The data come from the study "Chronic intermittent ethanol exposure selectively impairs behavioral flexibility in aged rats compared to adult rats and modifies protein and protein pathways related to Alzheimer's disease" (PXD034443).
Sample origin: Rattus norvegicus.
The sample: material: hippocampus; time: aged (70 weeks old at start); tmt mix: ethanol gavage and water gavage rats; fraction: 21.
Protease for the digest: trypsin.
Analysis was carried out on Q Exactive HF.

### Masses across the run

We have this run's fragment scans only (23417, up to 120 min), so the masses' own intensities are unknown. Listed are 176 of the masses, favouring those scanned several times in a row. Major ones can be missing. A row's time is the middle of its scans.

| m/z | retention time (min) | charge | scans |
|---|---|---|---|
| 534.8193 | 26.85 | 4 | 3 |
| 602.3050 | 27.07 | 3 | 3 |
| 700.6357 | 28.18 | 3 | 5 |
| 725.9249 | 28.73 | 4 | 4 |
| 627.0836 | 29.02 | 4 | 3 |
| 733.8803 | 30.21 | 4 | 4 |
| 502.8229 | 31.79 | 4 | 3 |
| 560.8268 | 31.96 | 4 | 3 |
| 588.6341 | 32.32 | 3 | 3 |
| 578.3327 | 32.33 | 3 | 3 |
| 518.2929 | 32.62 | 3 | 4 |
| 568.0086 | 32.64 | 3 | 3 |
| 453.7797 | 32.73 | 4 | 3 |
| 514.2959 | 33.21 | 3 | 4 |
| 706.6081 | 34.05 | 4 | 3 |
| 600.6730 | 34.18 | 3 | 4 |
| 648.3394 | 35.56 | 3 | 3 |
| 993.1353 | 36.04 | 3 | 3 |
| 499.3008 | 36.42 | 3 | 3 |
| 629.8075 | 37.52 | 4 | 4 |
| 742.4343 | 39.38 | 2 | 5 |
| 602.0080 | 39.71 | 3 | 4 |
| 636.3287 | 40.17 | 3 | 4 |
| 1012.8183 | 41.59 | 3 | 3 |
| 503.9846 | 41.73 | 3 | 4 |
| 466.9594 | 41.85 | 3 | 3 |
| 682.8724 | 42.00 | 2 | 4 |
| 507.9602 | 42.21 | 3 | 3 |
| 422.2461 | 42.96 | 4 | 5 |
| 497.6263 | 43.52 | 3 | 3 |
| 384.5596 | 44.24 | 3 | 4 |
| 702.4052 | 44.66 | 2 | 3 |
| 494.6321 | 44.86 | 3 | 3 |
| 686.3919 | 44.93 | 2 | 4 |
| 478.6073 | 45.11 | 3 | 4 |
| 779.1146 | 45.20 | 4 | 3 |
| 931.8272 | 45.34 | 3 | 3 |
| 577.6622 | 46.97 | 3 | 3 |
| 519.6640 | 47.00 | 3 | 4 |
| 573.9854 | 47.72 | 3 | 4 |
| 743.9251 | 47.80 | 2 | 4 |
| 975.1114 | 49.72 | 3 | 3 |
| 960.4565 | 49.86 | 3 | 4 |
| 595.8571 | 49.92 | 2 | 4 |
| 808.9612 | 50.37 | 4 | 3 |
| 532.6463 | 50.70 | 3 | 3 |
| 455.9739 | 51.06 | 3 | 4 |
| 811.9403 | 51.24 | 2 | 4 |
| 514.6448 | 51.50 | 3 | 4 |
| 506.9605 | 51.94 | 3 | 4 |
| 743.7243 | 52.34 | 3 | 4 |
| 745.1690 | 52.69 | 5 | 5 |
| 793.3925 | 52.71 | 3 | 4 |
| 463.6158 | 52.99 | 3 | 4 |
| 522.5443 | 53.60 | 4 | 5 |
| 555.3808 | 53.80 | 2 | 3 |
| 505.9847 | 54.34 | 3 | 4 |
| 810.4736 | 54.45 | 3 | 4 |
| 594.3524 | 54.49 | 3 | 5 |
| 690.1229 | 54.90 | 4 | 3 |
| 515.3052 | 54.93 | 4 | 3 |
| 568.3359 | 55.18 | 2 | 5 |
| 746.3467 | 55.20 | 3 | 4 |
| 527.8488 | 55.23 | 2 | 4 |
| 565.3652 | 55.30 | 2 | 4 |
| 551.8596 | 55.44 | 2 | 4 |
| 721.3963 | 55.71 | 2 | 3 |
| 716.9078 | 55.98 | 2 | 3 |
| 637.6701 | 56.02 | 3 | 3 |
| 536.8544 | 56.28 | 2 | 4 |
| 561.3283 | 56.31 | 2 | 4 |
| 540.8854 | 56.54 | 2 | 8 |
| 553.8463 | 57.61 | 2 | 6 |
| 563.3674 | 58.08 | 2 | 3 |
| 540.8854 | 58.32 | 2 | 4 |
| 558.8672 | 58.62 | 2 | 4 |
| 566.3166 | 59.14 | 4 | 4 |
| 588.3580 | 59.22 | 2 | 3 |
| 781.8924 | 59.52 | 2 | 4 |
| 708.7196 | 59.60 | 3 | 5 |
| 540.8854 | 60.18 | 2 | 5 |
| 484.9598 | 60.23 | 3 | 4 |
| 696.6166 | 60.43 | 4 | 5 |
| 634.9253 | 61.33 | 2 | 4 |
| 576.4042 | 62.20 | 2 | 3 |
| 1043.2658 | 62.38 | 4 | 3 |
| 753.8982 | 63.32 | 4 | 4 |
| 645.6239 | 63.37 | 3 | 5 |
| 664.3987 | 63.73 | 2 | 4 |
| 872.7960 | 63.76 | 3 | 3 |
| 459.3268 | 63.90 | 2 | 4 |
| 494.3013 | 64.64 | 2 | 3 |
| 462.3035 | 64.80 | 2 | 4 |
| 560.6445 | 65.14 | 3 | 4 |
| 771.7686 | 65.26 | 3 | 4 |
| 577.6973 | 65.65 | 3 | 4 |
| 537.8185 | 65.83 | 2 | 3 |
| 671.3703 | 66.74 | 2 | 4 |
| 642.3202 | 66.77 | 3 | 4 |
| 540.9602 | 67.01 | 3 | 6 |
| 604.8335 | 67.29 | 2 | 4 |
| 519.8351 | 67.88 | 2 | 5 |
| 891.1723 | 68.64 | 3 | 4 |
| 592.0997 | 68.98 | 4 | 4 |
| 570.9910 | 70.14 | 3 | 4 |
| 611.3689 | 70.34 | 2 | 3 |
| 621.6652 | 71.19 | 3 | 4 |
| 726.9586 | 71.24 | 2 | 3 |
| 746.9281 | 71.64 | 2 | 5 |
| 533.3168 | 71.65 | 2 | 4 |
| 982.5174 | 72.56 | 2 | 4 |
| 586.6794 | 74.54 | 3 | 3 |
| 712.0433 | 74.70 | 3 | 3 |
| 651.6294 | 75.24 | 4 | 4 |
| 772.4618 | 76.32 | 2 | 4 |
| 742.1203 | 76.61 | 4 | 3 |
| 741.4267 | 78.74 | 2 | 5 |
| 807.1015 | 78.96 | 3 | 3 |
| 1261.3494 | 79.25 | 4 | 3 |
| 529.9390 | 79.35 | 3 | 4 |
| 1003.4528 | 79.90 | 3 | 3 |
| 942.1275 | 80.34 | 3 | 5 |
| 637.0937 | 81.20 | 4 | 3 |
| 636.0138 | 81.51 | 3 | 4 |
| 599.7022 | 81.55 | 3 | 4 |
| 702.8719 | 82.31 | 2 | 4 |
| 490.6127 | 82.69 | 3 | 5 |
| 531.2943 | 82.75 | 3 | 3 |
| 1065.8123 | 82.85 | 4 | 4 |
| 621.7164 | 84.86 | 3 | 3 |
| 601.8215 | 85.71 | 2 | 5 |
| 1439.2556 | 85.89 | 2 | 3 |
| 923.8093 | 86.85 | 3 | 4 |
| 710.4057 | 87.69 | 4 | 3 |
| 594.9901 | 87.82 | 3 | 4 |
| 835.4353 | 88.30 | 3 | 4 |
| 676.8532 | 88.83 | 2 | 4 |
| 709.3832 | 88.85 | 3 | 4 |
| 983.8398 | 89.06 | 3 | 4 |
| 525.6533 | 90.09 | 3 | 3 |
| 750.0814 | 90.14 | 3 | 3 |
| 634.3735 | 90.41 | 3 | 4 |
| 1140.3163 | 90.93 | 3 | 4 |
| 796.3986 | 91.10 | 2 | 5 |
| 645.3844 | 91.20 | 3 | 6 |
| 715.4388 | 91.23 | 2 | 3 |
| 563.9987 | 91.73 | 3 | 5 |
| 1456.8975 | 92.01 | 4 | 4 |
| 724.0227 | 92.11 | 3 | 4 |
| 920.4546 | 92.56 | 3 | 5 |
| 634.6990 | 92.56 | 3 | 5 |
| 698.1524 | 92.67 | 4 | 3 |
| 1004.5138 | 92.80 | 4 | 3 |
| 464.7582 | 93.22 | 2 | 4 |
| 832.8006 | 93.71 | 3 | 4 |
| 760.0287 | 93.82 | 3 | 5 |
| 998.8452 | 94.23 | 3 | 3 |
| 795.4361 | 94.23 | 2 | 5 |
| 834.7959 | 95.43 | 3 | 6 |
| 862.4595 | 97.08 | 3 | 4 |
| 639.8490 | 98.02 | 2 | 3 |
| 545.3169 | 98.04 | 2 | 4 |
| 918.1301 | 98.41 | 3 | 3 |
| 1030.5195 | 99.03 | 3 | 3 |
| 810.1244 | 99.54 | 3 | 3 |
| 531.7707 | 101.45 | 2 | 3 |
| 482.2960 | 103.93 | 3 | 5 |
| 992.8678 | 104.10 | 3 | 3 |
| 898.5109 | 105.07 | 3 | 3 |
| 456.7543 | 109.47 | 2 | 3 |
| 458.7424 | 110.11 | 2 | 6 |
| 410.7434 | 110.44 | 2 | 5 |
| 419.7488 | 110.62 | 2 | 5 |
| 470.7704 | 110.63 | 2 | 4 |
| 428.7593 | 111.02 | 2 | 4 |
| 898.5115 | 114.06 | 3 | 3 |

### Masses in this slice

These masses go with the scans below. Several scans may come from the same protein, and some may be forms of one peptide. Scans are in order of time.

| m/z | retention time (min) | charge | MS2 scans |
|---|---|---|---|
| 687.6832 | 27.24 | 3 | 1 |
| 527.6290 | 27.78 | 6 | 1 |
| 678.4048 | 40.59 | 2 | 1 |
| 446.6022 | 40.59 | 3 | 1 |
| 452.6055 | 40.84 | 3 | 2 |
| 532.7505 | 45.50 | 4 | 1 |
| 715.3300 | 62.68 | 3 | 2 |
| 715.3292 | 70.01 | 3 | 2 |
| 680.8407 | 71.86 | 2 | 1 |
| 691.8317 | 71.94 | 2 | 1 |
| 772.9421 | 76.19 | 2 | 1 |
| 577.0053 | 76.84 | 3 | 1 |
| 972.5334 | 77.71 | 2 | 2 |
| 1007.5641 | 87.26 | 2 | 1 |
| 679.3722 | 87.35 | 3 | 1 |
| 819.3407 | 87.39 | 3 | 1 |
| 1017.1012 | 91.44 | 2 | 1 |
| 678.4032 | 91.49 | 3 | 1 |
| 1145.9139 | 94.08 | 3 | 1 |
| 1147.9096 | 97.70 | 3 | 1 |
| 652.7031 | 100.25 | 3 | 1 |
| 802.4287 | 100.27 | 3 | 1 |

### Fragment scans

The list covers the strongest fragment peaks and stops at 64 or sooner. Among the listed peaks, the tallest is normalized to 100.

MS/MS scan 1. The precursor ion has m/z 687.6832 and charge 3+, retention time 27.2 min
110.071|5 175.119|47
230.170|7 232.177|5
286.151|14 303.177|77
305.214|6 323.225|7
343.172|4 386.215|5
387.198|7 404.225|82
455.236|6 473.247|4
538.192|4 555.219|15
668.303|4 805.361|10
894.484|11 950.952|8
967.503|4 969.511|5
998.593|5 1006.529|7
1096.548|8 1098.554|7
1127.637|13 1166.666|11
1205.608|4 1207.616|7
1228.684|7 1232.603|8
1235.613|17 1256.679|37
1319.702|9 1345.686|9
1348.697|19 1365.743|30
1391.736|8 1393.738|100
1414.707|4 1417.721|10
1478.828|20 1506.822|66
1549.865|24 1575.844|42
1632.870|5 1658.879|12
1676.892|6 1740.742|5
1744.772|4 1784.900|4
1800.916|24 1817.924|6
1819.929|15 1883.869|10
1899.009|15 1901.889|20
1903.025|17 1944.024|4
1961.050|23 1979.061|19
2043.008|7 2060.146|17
Assignments: 110.071 is imm. H, 175.119 is y1, 286.151 is y2-NH3, 303.177 is y2, 305.214 is cleaved tag, 386.215 is y3-H2O, 387.198 is y3-NH3, 404.225 is y3, 538.192 is y4-NH3, 555.219 is y4, 668.303 is y5, 805.361 is y6, 998.593 is b3, 1127.637 is b4, 1228.684 is a5, 1256.679 is b5, 1365.743 is a6, 1393.738 is b6, 1478.828 is a7, 1506.822 is b7
Best hit: [TMTpro]-C[Carbamidomethyl]TK[TMTpro]EEHLC[Trioxidation]TQR (good, 90%)

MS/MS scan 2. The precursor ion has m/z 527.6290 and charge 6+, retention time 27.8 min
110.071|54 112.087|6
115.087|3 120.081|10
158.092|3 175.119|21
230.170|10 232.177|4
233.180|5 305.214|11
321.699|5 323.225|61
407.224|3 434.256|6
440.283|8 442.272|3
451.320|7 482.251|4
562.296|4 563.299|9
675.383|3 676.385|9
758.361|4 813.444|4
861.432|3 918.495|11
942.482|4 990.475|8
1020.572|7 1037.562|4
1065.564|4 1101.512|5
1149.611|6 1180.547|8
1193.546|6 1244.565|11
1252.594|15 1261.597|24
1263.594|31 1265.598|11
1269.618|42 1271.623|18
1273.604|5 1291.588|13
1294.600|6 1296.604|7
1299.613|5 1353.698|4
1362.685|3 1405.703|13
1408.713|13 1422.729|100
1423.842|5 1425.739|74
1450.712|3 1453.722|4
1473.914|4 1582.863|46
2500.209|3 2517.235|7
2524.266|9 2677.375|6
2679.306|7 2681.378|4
Assignments: no assignments
Best hit: unassigned

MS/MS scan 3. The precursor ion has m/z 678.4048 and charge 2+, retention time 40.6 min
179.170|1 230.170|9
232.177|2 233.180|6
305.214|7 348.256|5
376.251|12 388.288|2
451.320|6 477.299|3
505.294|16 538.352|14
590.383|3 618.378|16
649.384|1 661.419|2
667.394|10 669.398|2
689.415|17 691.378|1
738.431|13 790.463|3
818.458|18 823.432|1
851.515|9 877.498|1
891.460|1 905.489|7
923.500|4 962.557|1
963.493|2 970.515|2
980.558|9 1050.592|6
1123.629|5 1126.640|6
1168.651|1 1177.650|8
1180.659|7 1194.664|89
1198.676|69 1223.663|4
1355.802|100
Assignments: 305.214 is cleaved tag, 348.256 is a1, 376.251 is b1, 451.320 is y1, 477.299 is a2, 505.294 is b2, 538.352 is y2, 590.383 is a3, 618.378 is b3, 649.384 is y3-H2O, 661.419 is a4, 667.394 is y3, 669.398 is parent-H2O++, 689.415 is b4, 738.431 is y4, 790.463 is a5, 818.458 is b5, 851.515 is y5, 877.498 is a6, 905.489 is b6, 980.558 is y6, 1355.802 is parent
Best hit: [TMTpro]-AELAESK[TMTpro] (fair, 75%) / [TMTpro]-AEIAESK[TMTpro] (speculative, 20%)
Mass alone cannot separate the I and L versions.

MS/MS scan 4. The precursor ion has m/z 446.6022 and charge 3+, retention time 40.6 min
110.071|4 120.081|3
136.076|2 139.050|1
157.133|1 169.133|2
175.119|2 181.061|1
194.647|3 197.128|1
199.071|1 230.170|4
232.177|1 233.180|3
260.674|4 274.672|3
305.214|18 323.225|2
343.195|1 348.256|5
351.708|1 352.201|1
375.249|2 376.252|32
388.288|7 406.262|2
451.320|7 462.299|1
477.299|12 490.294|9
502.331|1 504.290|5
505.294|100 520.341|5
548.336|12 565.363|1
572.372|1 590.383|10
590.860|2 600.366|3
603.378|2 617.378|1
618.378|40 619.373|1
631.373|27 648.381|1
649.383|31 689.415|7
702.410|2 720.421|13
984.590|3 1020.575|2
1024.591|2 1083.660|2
Assignments: 181.061 is internal ES[Dehydrated]-H2O, 199.071 is internal ES[Dehydrated], 260.674 is y2++, 305.214 is cleaved tag, 348.256 is a1, 351.708 is y4-H2O++, 352.201 is y4-NH3++, 376.252 is b1, 451.320 is y1, 477.299 is a2, 502.331 is y2-H2O, 505.294 is b2, 520.341 is y2, 590.383 is a3, 600.366 is b3-H2O, 618.378 is b3, 631.373 is y3-H2O, 649.383 is y3, 689.415 is b4, 702.410 is y4-H2O, 720.421 is y4
Best hit: [TMTpro]-AELAES[Dehydrated]K[TMTpro] (good, 85%) / something unlisted (speculative, 15%)

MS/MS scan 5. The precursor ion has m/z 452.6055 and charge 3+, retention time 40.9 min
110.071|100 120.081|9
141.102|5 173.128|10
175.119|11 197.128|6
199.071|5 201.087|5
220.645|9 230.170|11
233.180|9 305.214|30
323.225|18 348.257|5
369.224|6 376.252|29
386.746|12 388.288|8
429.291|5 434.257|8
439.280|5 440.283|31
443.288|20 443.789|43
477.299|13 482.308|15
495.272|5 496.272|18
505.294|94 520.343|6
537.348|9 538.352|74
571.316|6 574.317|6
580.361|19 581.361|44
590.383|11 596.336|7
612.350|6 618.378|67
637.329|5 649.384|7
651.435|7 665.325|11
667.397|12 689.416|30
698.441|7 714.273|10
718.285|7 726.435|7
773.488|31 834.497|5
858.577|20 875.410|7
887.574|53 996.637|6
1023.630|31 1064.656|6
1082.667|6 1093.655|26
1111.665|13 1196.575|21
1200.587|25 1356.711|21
Compared with scan 4, the neutral mass is about 18.01 Da heavier. Shared peaks include scan 4's b1, b2, b3 and b4. Shifted by that mass: scan 4's y2 to 538.352, y3 to 667.397.
Assignments: 305.214 is cleaved tag, 348.257 is a1, 376.252 is b1, 477.299 is a2, 505.294 is b2, 520.343 is y2-H2O, 538.352 is y2, 590.383 is a3, 618.378 is b3, 649.384 is y3-H2O, 667.397 is y3, 689.416 is b4, 834.497 is y5-NH3
Best hit: [TMTpro]-AELAESK[TMTpro] (fair, 75%) / [TMTpro]-AEIAESK[TMTpro] (speculative, 20%)
Mass alone cannot separate the I and L versions.

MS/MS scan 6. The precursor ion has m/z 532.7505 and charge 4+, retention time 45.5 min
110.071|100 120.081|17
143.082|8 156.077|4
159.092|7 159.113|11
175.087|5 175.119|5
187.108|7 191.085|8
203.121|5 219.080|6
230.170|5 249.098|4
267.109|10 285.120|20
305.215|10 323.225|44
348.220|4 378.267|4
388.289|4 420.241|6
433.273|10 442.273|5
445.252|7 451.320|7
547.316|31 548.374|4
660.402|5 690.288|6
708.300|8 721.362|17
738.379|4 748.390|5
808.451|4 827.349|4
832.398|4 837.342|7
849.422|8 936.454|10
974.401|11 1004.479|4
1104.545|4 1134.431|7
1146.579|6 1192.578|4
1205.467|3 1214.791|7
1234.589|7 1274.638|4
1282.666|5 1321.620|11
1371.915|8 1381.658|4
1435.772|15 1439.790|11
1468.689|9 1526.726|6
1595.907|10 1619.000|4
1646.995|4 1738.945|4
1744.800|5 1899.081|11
Assignments: 110.071 is imm. H, 120.081 is imm. F, 267.109 is y2-H2O, 285.120 is y2, 305.215 is cleaved tag, 690.288 is y5-H2O, 708.300 is y5, 837.342 is y6, 974.401 is y7, 1134.431 is y8, 1205.467 is y9
Best hit: [TMTpro]-VSMVTTAC[Carbamidomethyl]HEFFEHE (good, 90%)

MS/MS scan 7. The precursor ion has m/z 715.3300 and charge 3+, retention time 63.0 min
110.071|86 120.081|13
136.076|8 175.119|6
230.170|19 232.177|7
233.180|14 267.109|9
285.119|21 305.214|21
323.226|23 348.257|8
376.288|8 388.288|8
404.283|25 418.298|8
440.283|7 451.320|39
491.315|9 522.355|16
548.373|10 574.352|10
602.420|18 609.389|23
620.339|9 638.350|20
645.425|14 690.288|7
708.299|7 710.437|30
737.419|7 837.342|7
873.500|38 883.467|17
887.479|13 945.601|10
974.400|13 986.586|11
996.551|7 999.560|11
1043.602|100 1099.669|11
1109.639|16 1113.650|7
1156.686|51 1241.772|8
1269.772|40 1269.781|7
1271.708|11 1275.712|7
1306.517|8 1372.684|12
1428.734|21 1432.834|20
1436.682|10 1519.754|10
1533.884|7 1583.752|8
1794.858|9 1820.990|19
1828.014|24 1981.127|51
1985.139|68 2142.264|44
Against scan 6, this peptide measures about 16.00 Da heavier. Shared peaks include that scan's y2, y5, y6 and y7.
Assignments: 110.071 is imm. H, 120.081 is imm. F, 267.109 is y2-H2O, 285.119 is y2, 305.214 is cleaved tag, 376.288 is a1, 404.283 is b1, 491.315 is b2, 574.352 is b3-CH4SO, 620.339 is b3-H2O, 638.350 is b3, 690.288 is y5-H2O, 708.299 is y5, 737.419 is b4, 837.342 is y6, 974.400 is y7, 1306.517 is y10, 1372.684 is b10-CH4SO, 1436.682 is b10, 1519.754 is b11-CH4SO, 1583.752 is b11
Best hit: [TMTpro]-VSM[Oxidation]VTTAC[Carbamidomethyl]HEFFEHE (firm, 99%)

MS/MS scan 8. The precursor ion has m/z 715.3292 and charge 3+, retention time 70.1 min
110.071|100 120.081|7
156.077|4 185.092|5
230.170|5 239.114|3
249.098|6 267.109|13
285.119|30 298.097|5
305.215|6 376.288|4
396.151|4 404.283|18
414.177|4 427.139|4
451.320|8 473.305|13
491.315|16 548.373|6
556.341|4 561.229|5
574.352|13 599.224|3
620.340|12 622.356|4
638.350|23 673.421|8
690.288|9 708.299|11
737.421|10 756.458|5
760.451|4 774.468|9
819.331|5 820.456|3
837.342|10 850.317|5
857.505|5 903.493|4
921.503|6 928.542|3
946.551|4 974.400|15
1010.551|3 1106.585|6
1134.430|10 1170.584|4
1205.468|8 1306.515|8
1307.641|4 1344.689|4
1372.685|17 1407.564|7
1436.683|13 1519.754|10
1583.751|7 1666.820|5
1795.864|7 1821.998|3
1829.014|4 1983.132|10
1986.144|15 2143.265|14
Same precursor as scan 7, but 7 min later. Recurring here: that scan's b4, b10, b11, y2, y5, y6, y7 and y10.
Assignments: 110.071 is imm. H, 120.081 is imm. F, 267.109 is y2-H2O, 285.119 is y2, 298.097 is internal C[Carbamidomethyl]H, 305.215 is cleaved tag, 376.288 is a1, 396.151 is y3-H2O, 404.283 is b1, 414.177 is internal HEF, 427.139 is internal C[Carbamidomethyl]HE, 473.305 is b2-H2O, 491.315 is b2, 561.229 is y4, 574.352 is b3-CH4SO, 620.340 is b3-H2O, 638.350 is b3, 673.421 is b4-CH4SO, 690.288 is y5-H2O, 708.299 is y5, 737.421 is b4, 774.468 is b5-CH4SO, 819.331 is y6-H2O, 820.456 is b5-H2O, 837.342 is y6, 921.503 is b6-H2O, 946.551 is b7-CH4SO, 974.400 is y7, 1010.551 is b7, 1106.585 is b8-CH4SO, 1134.430 is y8, 1170.584 is b8, 1205.468 is y9, 1306.515 is y10, 1307.641 is b9, 1372.685 is b10-CH4SO, 1407.564 is y11, 1436.683 is b10, 1519.754 is b11-CH4SO, 1583.751 is b11, 1666.820 is b12-CH4SO, 1795.864 is b13-CH4SO
Best hit: [TMTpro]-VSM[Oxidation]VTTAC[Carbamidomethyl]HEFFEHE (firm, 99%)

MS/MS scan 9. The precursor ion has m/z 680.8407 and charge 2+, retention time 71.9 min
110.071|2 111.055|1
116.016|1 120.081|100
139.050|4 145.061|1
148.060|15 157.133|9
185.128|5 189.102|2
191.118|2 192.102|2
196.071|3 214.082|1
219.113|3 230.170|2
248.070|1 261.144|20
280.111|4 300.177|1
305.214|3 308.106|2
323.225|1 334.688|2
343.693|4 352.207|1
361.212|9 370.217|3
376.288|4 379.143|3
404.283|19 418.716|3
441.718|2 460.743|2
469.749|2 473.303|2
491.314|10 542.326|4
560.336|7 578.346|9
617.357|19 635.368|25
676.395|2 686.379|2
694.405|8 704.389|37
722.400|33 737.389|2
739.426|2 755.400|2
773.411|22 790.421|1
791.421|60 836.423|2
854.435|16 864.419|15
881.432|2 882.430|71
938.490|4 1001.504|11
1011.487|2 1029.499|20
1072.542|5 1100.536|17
Assignments: 120.081 is imm. F, 145.061 is internal SG, 148.060 is y1, 157.133 is internal AL-CO, 185.128 is internal AL, 191.118 is internal FA-CO, 219.113 is internal FA, 248.070 is internal SC[Carbamidomethyl], 261.144 is y2, 280.111 is internal C[Carbamidomethyl]F-CO, 305.214 is cleaved tag, 308.106 is internal C[Carbamidomethyl]F, 376.288 is a1, 379.143 is internal C[Carbamidomethyl]FA, 404.283 is b1, 473.303 is b2-H2O, 491.314 is b2, 560.336 is b3-H2O, 578.346 is b3, 617.357 is b4-H2O, 635.368 is b4, 694.405 is a5, 704.389 is b5-H2O, 722.400 is b5, 854.435 is a6, 864.419 is b6-H2O, 882.430 is b6, 1001.504 is a7, 1011.487 is b7-H2O, 1029.499 is b7, 1072.542 is a8, 1100.536 is b8
Best hit: [TMTpro]-VSSGSC[Carbamidomethyl]FALE (firm, 99%)

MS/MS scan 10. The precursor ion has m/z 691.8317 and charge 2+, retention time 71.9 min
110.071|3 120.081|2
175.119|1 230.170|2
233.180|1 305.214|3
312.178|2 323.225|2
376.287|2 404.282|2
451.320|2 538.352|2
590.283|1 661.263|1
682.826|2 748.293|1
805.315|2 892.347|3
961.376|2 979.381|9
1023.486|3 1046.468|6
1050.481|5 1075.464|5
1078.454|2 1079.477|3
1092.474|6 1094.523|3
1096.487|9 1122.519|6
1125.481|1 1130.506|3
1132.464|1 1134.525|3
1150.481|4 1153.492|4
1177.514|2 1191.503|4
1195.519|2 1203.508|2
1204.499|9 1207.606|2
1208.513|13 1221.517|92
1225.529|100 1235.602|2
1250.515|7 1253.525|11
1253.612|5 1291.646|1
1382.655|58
Assignments: no assignments
Best hit: unassigned

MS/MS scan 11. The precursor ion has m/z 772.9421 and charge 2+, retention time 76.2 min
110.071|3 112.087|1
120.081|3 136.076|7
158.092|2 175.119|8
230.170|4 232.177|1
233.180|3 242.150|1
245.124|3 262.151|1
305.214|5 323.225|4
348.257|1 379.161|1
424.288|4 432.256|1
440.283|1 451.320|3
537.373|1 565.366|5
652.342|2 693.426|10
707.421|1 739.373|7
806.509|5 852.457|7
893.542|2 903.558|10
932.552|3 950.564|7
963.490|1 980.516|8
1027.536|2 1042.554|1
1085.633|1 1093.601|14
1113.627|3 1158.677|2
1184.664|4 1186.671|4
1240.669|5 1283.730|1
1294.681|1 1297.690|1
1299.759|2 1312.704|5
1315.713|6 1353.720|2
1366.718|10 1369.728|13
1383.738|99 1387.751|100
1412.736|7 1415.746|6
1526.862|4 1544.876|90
Assignments: 112.087 is imm. R-NH3, 120.081 is imm. F, 136.076 is imm. Y, 158.092 is y1-NH3, 175.119 is y1, 245.124 is y2-NH3, 262.151 is y2, 305.214 is cleaved tag, 379.161 is internal SGYA, 424.288 is a1, 432.256 is y4, 537.373 is a2, 565.366 is b2, 652.342 is y6, 693.426 is b3, 739.373 is y7, 806.509 is b4, 852.457 is y8, 893.542 is b5, 932.552 is b6-H2O, 950.564 is b6, 963.490 is y9-NH3, 980.516 is y9, 1085.633 is a7, 1093.601 is y10, 1113.627 is b7, 1184.664 is b8, 1283.730 is b9, 1544.876 is parent
Best hit: [TMTpro]-FLQISGYAVSR (firm, 99%)

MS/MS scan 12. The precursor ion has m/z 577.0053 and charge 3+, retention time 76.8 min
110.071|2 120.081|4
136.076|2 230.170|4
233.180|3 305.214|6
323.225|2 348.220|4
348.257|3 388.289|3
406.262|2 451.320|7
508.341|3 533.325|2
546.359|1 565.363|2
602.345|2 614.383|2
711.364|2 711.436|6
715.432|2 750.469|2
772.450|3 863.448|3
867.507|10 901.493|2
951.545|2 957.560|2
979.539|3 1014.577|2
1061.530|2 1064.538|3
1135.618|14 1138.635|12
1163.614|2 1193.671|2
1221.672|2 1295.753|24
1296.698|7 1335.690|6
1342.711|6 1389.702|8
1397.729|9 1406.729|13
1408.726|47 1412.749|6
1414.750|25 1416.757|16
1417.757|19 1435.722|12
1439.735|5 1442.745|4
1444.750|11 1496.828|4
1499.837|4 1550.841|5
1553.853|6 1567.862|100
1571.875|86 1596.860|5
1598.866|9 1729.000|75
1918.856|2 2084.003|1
Assignments: 305.214 is cleaved tag, 406.262 is a1, 451.320 is y1, 508.341 is y2, 602.345 is b3, 715.432 is b4, 750.469 is y4, 901.493 is y5, 951.545 is a6, 979.539 is b6, 1014.577 is y6, 1193.671 is a8, 1221.672 is b8, 1295.753 is y9, 1729.000 is parent
Best hit: [TMTpro]-EPALLELEGK[TMTpro] with a sodium ion in place of a proton (+21.982 Da); the site is not settled (tentative, 40%) / something unlisted (tentative, 60%)

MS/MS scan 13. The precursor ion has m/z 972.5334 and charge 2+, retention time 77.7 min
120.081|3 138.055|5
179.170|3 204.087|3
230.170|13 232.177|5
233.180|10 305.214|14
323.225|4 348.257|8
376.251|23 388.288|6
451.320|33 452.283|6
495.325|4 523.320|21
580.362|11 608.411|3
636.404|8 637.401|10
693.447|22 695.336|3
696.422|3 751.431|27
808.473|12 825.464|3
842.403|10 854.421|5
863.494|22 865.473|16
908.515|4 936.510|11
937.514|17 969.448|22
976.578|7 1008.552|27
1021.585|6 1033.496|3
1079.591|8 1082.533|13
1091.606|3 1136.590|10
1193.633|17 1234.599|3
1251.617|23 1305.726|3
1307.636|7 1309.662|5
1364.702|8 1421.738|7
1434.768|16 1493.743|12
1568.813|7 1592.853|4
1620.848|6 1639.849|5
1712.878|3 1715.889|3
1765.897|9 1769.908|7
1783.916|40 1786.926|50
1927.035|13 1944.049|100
Assignments: 120.081 is imm. F, 305.214 is cleaved tag, 348.257 is a1, 376.251 is b1, 451.320 is y1, 495.325 is a2, 523.320 is b2, 580.362 is y2, 608.411 is a3, 636.404 is b3, 693.447 is y3, 751.431 is b4, 808.473 is y4, 865.473 is b5, 908.515 is a6, 936.510 is b6, 937.514 is y5, 1008.552 is y6, 1079.591 is y7, 1136.590 is b8, 1193.633 is y8, 1234.599 is b9-NH3, 1251.617 is b9, 1364.702 is b10, 1421.738 is y10, 1493.743 is b11, 1568.813 is y11, 1944.049 is parent
Best hit: [TMTpro]-AFLDNAAEDLEK[TMTpro] (firm, 99%)

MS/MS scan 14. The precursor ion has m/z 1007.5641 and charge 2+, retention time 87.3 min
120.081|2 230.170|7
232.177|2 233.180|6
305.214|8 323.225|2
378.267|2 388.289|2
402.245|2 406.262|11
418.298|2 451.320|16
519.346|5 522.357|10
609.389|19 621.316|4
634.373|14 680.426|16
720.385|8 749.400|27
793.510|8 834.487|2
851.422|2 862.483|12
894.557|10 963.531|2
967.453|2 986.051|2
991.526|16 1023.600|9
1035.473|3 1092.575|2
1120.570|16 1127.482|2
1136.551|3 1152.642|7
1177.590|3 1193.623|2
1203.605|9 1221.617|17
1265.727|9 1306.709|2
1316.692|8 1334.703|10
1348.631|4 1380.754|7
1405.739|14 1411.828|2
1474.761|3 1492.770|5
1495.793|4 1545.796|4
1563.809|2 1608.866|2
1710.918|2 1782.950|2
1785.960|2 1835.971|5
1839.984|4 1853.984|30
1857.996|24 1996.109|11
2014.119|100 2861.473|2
Assignments: 305.214 is cleaved tag, 378.267 is a1, 406.262 is b1, 451.320 is y1, 519.346 is b2, 522.357 is y2, 609.389 is y3, 634.373 is b3, 680.426 is y4, 749.400 is b4, 793.510 is y5, 834.487 is a5, 862.483 is b5, 894.557 is y6, 963.531 is a6, 991.526 is b6, 1023.600 is y7, 1092.575 is a7, 1120.570 is b7, 1152.642 is y8, 1193.623 is a8, 1203.605 is b8-H2O, 1221.617 is b8, 1265.727 is y9, 1306.709 is a9, 1316.692 is b9-H2O, 1334.703 is b9, 1380.754 is y10, 1405.739 is b10, 1474.761 is b11-H2O, 1492.770 is b11, 1495.793 is y11, 1545.796 is b12-H2O, 1563.809 is b12, 1608.866 is y12, 2014.119 is parent
Best hit: [TMTpro]-TIDDLEETLASAK[TMTpro] (firm, 99%)

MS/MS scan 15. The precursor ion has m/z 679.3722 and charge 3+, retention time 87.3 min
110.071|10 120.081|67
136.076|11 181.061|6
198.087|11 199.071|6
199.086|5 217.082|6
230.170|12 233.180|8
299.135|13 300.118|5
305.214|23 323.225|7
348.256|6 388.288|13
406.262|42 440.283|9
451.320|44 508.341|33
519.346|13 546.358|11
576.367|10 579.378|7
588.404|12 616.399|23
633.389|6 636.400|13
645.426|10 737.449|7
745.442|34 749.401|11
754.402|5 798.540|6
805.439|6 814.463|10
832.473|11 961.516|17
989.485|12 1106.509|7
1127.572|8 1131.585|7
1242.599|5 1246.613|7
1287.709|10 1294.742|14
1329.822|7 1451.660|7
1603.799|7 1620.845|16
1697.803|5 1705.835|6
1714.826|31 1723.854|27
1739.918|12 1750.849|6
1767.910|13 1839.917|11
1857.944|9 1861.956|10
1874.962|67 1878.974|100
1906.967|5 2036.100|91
Assignments: 305.214 is cleaved tag, 406.262 is b1, 451.320 is y1, 519.346 is b2, 749.401 is b4, 1287.709 is y9, 2036.100 is parent
Best hit: [TMTpro]-TIDDLEETLASAK[TMTpro] with a sodium ion in place of a proton (+21.982 Da) (unlocalised) (speculative, 25%) / [TMTpro]-VDQSAVGFEYQGK[TMTpro] (speculative, 20%) / something unlisted (tentative, 55%)
Different peptides fit this precursor.

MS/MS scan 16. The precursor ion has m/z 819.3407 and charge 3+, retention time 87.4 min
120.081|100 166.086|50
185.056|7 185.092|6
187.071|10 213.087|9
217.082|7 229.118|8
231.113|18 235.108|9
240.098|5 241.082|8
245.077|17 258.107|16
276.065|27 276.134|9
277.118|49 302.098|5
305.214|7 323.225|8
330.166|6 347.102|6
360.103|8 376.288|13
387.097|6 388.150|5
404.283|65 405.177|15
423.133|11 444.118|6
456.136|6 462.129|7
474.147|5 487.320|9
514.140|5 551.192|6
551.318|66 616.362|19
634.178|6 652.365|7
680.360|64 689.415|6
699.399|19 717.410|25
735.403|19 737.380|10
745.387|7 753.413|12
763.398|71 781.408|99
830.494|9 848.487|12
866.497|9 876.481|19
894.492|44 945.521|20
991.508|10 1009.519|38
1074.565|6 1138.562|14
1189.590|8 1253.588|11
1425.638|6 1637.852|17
Assignments: 120.081 is imm. F, 166.086 is y1, 187.071 is internal GE, 217.082 is internal DE-CO, 229.118 is internal LD, 240.098 is internal QE-H2O, 245.077 is internal DE, 258.107 is internal QE, 276.065 is internal C[Carbamidomethyl]D, 276.134 is internal FQ, 277.118 is y2-H2O, 302.098 is internal EDG, 305.214 is cleaved tag, 330.166 is internal TLD, 347.102 is internal GEC[Carbamidomethyl], 360.103 is internal DED, 376.288 is a1, 404.283 is b1, 405.177 is y3-H2O, 423.133 is internal C[Carbamidomethyl]DF, 462.129 is internal DGEC[Carbamidomethyl], 487.320 is b2-CH4SO, 551.192 is internal C[Carbamidomethyl]DFQ, 551.318 is b2, 616.362 is b3-CH4SO, 652.365 is a3, 680.360 is b3, 717.410 is b4-CH4SO, 753.413 is a4, 763.398 is b4-H2O, 781.408 is b4, 830.494 is b5-CH4SO, 866.497 is a5, 876.481 is b5-H2O, 894.492 is b5, 945.521 is b6-CH4SO, 991.508 is b6-H2O, 1009.519 is b6, 1074.565 is b7-CH4SO, 1138.562 is b7, 1189.590 is b8-CH4SO, 1253.588 is b8, 1425.638 is b10
Best hit: [TMTpro]-VM[Oxidation]ETLDEDGDGEC[Carbamidomethyl]DFQEF (firm, 99%)

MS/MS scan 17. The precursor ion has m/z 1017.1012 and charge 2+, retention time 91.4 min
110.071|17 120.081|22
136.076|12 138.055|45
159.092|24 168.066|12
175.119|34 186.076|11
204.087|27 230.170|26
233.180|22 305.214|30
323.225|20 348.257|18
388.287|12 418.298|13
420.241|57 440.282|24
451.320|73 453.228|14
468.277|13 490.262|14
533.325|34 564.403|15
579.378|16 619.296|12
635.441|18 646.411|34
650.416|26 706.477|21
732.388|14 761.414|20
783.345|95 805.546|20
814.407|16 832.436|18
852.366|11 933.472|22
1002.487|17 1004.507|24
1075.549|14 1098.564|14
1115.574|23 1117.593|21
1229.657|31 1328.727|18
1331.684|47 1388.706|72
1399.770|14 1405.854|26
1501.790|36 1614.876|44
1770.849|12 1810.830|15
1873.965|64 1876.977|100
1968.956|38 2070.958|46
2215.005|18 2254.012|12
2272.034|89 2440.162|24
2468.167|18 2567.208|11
Assignments: 136.076 is imm. Y, 305.214 is cleaved tag, 440.282 is a1, 451.320 is y1, 468.277 is b1, 564.403 is y2, 635.441 is y3, 706.477 is y4, 805.546 is y5, 814.407 is b4, 1002.487 is b6, 1115.574 is b7
Best hit: [TMTpro]-YSMQTSLIVAALK[TMTpro] (good, 90%)

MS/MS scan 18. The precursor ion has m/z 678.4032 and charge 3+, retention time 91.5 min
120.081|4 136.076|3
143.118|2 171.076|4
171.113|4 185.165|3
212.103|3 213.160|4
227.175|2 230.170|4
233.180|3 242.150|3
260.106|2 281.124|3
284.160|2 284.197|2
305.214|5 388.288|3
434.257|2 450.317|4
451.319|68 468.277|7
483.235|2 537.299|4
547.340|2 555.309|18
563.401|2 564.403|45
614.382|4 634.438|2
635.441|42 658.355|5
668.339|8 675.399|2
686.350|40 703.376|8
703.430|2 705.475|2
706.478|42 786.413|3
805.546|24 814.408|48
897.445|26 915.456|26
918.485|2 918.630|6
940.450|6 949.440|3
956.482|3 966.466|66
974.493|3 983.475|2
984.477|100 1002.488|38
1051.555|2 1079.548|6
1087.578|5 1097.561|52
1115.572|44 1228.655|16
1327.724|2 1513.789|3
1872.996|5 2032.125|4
The same neutral mass as scan 17, in a different charge state and at about the same time. Shared peaks include that scan's b4, b6, b7, y1, y2, y3, y4 and y5.
Assignments: 136.076 is imm. Y, 143.118 is internal VA-CO, 171.113 is internal VA, 185.165 is internal IV-CO, 213.160 is internal IV, 227.175 is internal LI, 242.150 is internal VAA, 260.106 is internal MQ, 284.197 is internal IVA, 305.214 is cleaved tag, 451.319 is y1, 468.277 is b1, 537.299 is b2-H2O, 555.309 is b2, 564.403 is y2, 635.441 is y3, 658.355 is a3, 668.339 is b3-H2O, 686.350 is b3, 706.478 is y4, 786.413 is a4, 805.546 is y5, 814.408 is b4, 897.445 is b5-H2O, 915.456 is b5, 918.630 is y6, 974.493 is a6, 984.477 is b6-H2O, 1002.488 is b6, 1087.578 is a7, 1097.561 is b7-H2O, 1115.572 is b7, 1228.655 is b8, 1327.724 is b9
Best hit: [TMTpro]-YSMQTSLIVAALK[TMTpro] (firm, 99%)

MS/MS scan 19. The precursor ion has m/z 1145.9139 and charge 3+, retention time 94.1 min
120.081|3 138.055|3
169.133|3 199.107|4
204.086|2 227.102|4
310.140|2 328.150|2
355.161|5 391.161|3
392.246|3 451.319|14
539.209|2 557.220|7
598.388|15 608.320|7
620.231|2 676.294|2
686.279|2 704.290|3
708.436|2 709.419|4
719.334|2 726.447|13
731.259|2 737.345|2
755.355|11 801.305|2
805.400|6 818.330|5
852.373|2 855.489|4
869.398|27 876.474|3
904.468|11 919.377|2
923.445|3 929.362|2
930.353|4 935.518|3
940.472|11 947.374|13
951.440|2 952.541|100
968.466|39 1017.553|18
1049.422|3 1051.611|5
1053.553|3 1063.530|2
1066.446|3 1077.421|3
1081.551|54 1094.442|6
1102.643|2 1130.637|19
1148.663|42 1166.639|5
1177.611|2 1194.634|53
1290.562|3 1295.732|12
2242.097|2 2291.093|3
Assignments: 120.081 is imm. F, 199.107 is internal PT, 227.102 is internal PE, 310.140 is internal PTE-H2O, 328.150 is internal PTE, 355.161 is internal PEQ, 391.161 is internal FNE, 392.246 is b1, 451.319 is y1, 557.220 is internal PTEGGD, 598.388 is y2, 608.320 is b3, 708.436 is y3-H2O, 709.419 is y3-NH3, 726.447 is y3, 737.345 is b4-H2O, 755.355 is b4, 805.400 is b5-CH4SO, 852.373 is b5-NH3, 855.489 is y4, 869.398 is b5, 904.468 is b6-CH4SO, 935.518 is y5-NH3, 940.472 is a6, 951.440 is b6-NH3, 952.541 is y5, 968.466 is b6, 1017.553 is b7-CH4SO, 1051.611 is y6, 1053.553 is a7, 1081.551 is b7, 1130.637 is b8-CH4SO, 1148.663 is y7, 1166.639 is a8, 1177.611 is b8-NH3, 1194.634 is b8, 1295.732 is y8, 2242.097 is y17
Best hit: [TMTpro]-SSEM[Oxidation]NVLIPTEGGDFNEFPVPEQFK[TMTpro] (firm, 99%)

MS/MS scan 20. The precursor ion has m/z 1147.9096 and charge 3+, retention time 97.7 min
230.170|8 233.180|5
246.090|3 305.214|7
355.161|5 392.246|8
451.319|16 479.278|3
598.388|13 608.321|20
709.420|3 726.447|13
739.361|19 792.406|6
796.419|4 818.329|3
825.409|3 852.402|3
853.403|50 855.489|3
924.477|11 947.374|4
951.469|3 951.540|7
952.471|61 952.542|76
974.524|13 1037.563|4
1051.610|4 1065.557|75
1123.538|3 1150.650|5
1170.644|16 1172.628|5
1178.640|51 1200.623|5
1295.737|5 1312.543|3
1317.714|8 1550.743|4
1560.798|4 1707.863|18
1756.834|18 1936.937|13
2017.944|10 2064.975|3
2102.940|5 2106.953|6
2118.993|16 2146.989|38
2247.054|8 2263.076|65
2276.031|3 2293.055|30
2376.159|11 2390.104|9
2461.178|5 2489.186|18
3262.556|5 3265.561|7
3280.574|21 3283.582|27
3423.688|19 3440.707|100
Relative to scan 19, this peptide measures about 5.99 Da heavier. Shared peaks include that scan's b3, y1, y2, y3, y4, y5, y6 and y8.
Assignments: 246.090 is internal MN, 305.214 is cleaved tag, 355.161 is internal PEQ, 392.246 is b1, 451.319 is y1, 479.278 is b2, 598.388 is y2, 608.321 is b3, 709.420 is y3-NH3, 726.447 is y3, 739.361 is b4, 825.409 is a5, 853.403 is b5, 855.489 is y4, 924.477 is a6, 952.471 is b6, 952.542 is y5, 1037.563 is a7, 1051.610 is y6, 1065.557 is b7, 1123.538 is y17-H2O++, 1150.650 is a8, 1178.640 is b8, 1295.737 is y8, 1756.834 is b14, 1936.937 is y14, 2017.944 is b16, 2118.993 is a17, 2146.989 is b17, 2247.054 is y17-NH3, 2276.031 is b18-H2O
Best hit: [TMTpro]-SSEMNVLIPTEGGDFNEFPVPEQFK[TMTpro], carrying a sodium ion in place of a proton (+21.982 Da) at an undetermined site (good, 90%)

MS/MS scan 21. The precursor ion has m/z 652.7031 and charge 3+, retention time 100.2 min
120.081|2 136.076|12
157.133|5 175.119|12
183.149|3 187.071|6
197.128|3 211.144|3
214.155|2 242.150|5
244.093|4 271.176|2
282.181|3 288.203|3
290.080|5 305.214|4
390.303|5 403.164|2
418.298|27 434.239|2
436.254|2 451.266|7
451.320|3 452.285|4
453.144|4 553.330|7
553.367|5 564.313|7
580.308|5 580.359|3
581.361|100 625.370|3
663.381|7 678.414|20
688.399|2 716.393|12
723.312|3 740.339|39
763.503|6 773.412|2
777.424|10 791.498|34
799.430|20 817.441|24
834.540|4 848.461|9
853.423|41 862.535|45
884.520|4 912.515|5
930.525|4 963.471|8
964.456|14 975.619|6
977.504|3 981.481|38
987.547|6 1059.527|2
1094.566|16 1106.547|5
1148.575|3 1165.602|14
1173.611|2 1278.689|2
Assignments: 136.076 is imm. Y, 175.119 is y1, 183.149 is internal PL-CO, 211.144 is internal PL, 214.155 is internal IQ-CO, 242.150 is internal IQ, 271.176 is y2-NH3, 282.181 is internal PLA, 288.203 is y2, 290.080 is internal C[Carbamidomethyl]E, 305.214 is cleaved tag, 390.303 is a1, 403.164 is internal IC[Carbamidomethyl]E, 418.298 is b1, 434.239 is y3-NH3, 451.266 is y3, 453.144 is internal C[Carbamidomethyl]EY, 553.367 is a2, 580.308 is y4, 581.361 is b2, 678.414 is b3, 723.312 is y5-NH3, 740.339 is y5, 763.503 is a4, 791.498 is b4, 834.540 is a5, 853.423 is y6, 862.535 is b5, 963.471 is y7-H2O, 964.456 is y7-NH3, 975.619 is b6, 981.481 is y7, 1094.566 is y8, 1148.575 is y9-NH3, 1165.602 is y9, 1278.689 is y10
Best hit: [TMTpro]-LYPLAIQIC[Carbamidomethyl]EYLR (firm, 99%)

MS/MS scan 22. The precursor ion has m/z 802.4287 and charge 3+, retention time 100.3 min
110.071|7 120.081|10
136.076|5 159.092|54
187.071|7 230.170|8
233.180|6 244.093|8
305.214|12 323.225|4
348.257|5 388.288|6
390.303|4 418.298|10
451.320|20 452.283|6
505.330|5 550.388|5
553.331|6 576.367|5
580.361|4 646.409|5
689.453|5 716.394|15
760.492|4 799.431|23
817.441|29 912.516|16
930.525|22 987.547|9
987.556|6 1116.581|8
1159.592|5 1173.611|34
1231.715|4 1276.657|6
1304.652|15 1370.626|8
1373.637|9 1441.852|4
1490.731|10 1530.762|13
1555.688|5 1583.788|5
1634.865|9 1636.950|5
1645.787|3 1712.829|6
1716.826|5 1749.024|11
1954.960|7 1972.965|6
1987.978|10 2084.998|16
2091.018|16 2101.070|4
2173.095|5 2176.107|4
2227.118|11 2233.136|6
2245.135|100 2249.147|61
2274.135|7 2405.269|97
Assignments: 159.092 is imm. W, 305.214 is cleaved tag, 390.303 is a1, 418.298 is b1, 451.320 is y1, 505.330 is b2, 576.367 is b3, 580.361 is y2, 689.453 is b4, 760.492 is b5, 1159.592 is y6, 1530.762 is y9, 1583.788 is b11, 1645.787 is y10, 1712.829 is b12, 1716.826 is y11, 1954.960 is b14, 1987.978 is y14, 2405.269 is parent
Best hit: [TMTpro]-LSALADLEEWEELEK[TMTpro] and a sodium ion in place of a proton (+21.982 Da), position not fixed by the fragments (good, 90%)

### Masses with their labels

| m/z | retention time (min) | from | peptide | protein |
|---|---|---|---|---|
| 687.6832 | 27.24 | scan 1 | [TMTpro]-C[Carbamidomethyl]TK[TMTpro]EEHLC[Trioxidation]TQR | Tpm3 |
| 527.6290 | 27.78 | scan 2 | unknown | - |
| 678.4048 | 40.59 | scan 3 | [TMTpro]-AELAESK[TMTpro] (I or L uncertain) | a variant or close relative of Tpm3 |
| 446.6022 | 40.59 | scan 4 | [TMTpro]-AELAES[Dehydrated]K[TMTpro] | a variant or close relative of Tpm3 |
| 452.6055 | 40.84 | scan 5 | [TMTpro]-AELAESK[TMTpro] (I or L uncertain) | a variant or close relative of Tpm3 |
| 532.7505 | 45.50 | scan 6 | [TMTpro]-VSMVTTAC[Carbamidomethyl]HEFFEHE | S100b |
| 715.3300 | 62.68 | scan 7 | [TMTpro]-VSM[Oxidation]VTTAC[Carbamidomethyl]HEFFEHE | S100b |
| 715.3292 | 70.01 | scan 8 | [TMTpro]-VSM[Oxidation]VTTAC[Carbamidomethyl]HEFFEHE | S100b |
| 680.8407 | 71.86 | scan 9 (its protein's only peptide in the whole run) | [TMTpro]-VSSGSC[Carbamidomethyl]FALE | Mtch1 (rests on one peptide) |
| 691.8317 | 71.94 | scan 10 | unknown | - |
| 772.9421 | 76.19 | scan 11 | [TMTpro]-FLQISGYAVSR | Ryr2 |
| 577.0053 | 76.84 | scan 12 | [TMTpro]-EPALLELEGK[TMTpro] and a sodium ion in place of a proton (+21.982 Da), position not fixed by the fragments (only a guess) | Cap1, if the peptide is right |
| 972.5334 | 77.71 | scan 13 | [TMTpro]-AFLDNAAEDLEK[TMTpro] | Ryr2 |
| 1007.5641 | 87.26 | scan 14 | [TMTpro]-TIDDLEETLASAK[TMTpro] | a variant or close relative of Tpm3 |
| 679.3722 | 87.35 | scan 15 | [TMTpro]-TIDDLEETLASAK[TMTpro], carrying a sodium ion in place of a proton (+21.982 Da) at an undetermined site (only a guess) | a variant or close relative of Tpm3, if the peptide is right |
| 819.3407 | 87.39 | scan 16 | [TMTpro]-VM[Oxidation]ETLDEDGDGEC[Carbamidomethyl]DFQEF | S100b |
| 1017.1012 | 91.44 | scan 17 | [TMTpro]-YSMQTSLIVAALK[TMTpro] | Ryr2 |
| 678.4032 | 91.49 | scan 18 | [TMTpro]-YSMQTSLIVAALK[TMTpro] | Ryr2 |
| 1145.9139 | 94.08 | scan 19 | [TMTpro]-SSEM[Oxidation]NVLIPTEGGDFNEFPVPEQFK[TMTpro] | Cap1 |
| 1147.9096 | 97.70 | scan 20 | [TMTpro]-SSEMNVLIPTEGGDFNEFPVPEQFK[TMTpro], carrying a sodium ion in place of a proton (+21.982 Da) at an undetermined site | Cap1 |
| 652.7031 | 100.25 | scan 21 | [TMTpro]-LYPLAIQIC[Carbamidomethyl]EYLR | Vps16 |
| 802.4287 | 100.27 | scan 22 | [TMTpro]-LSALADLEEWEELEK[TMTpro] plus a sodium ion in place of a proton (+21.982 Da), site not determined | Vps16 |

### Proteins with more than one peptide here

- Scans 1, 3, 4, 5 and 14: 3 peptides of Tropomyosin alpha-3 chain (Tpm3, Q63610) or of its close relatives. Scan 15 may belong here too.
- Scans 6, 7, 8 and 16: 2 peptides of Protein S100-B (S100b, P04631). These scans cover residues 57-74 and 78-92 of its 92 residues.
- Scans 11, 13, 17 and 18: 3 peptides of Ryanodine receptor 2 (Ryr2, B0LPN4). These scans cover residues 2887-2897, 3051-3062 and 3451-3463 of its 4955 residues.
- Scans 21 and 22: 2 peptides of Vacuolar protein sorting-associated protein 16 homolog (Vps16, A6HQ90). These scans cover residues 462-474 and 731-745 of its 839 residues.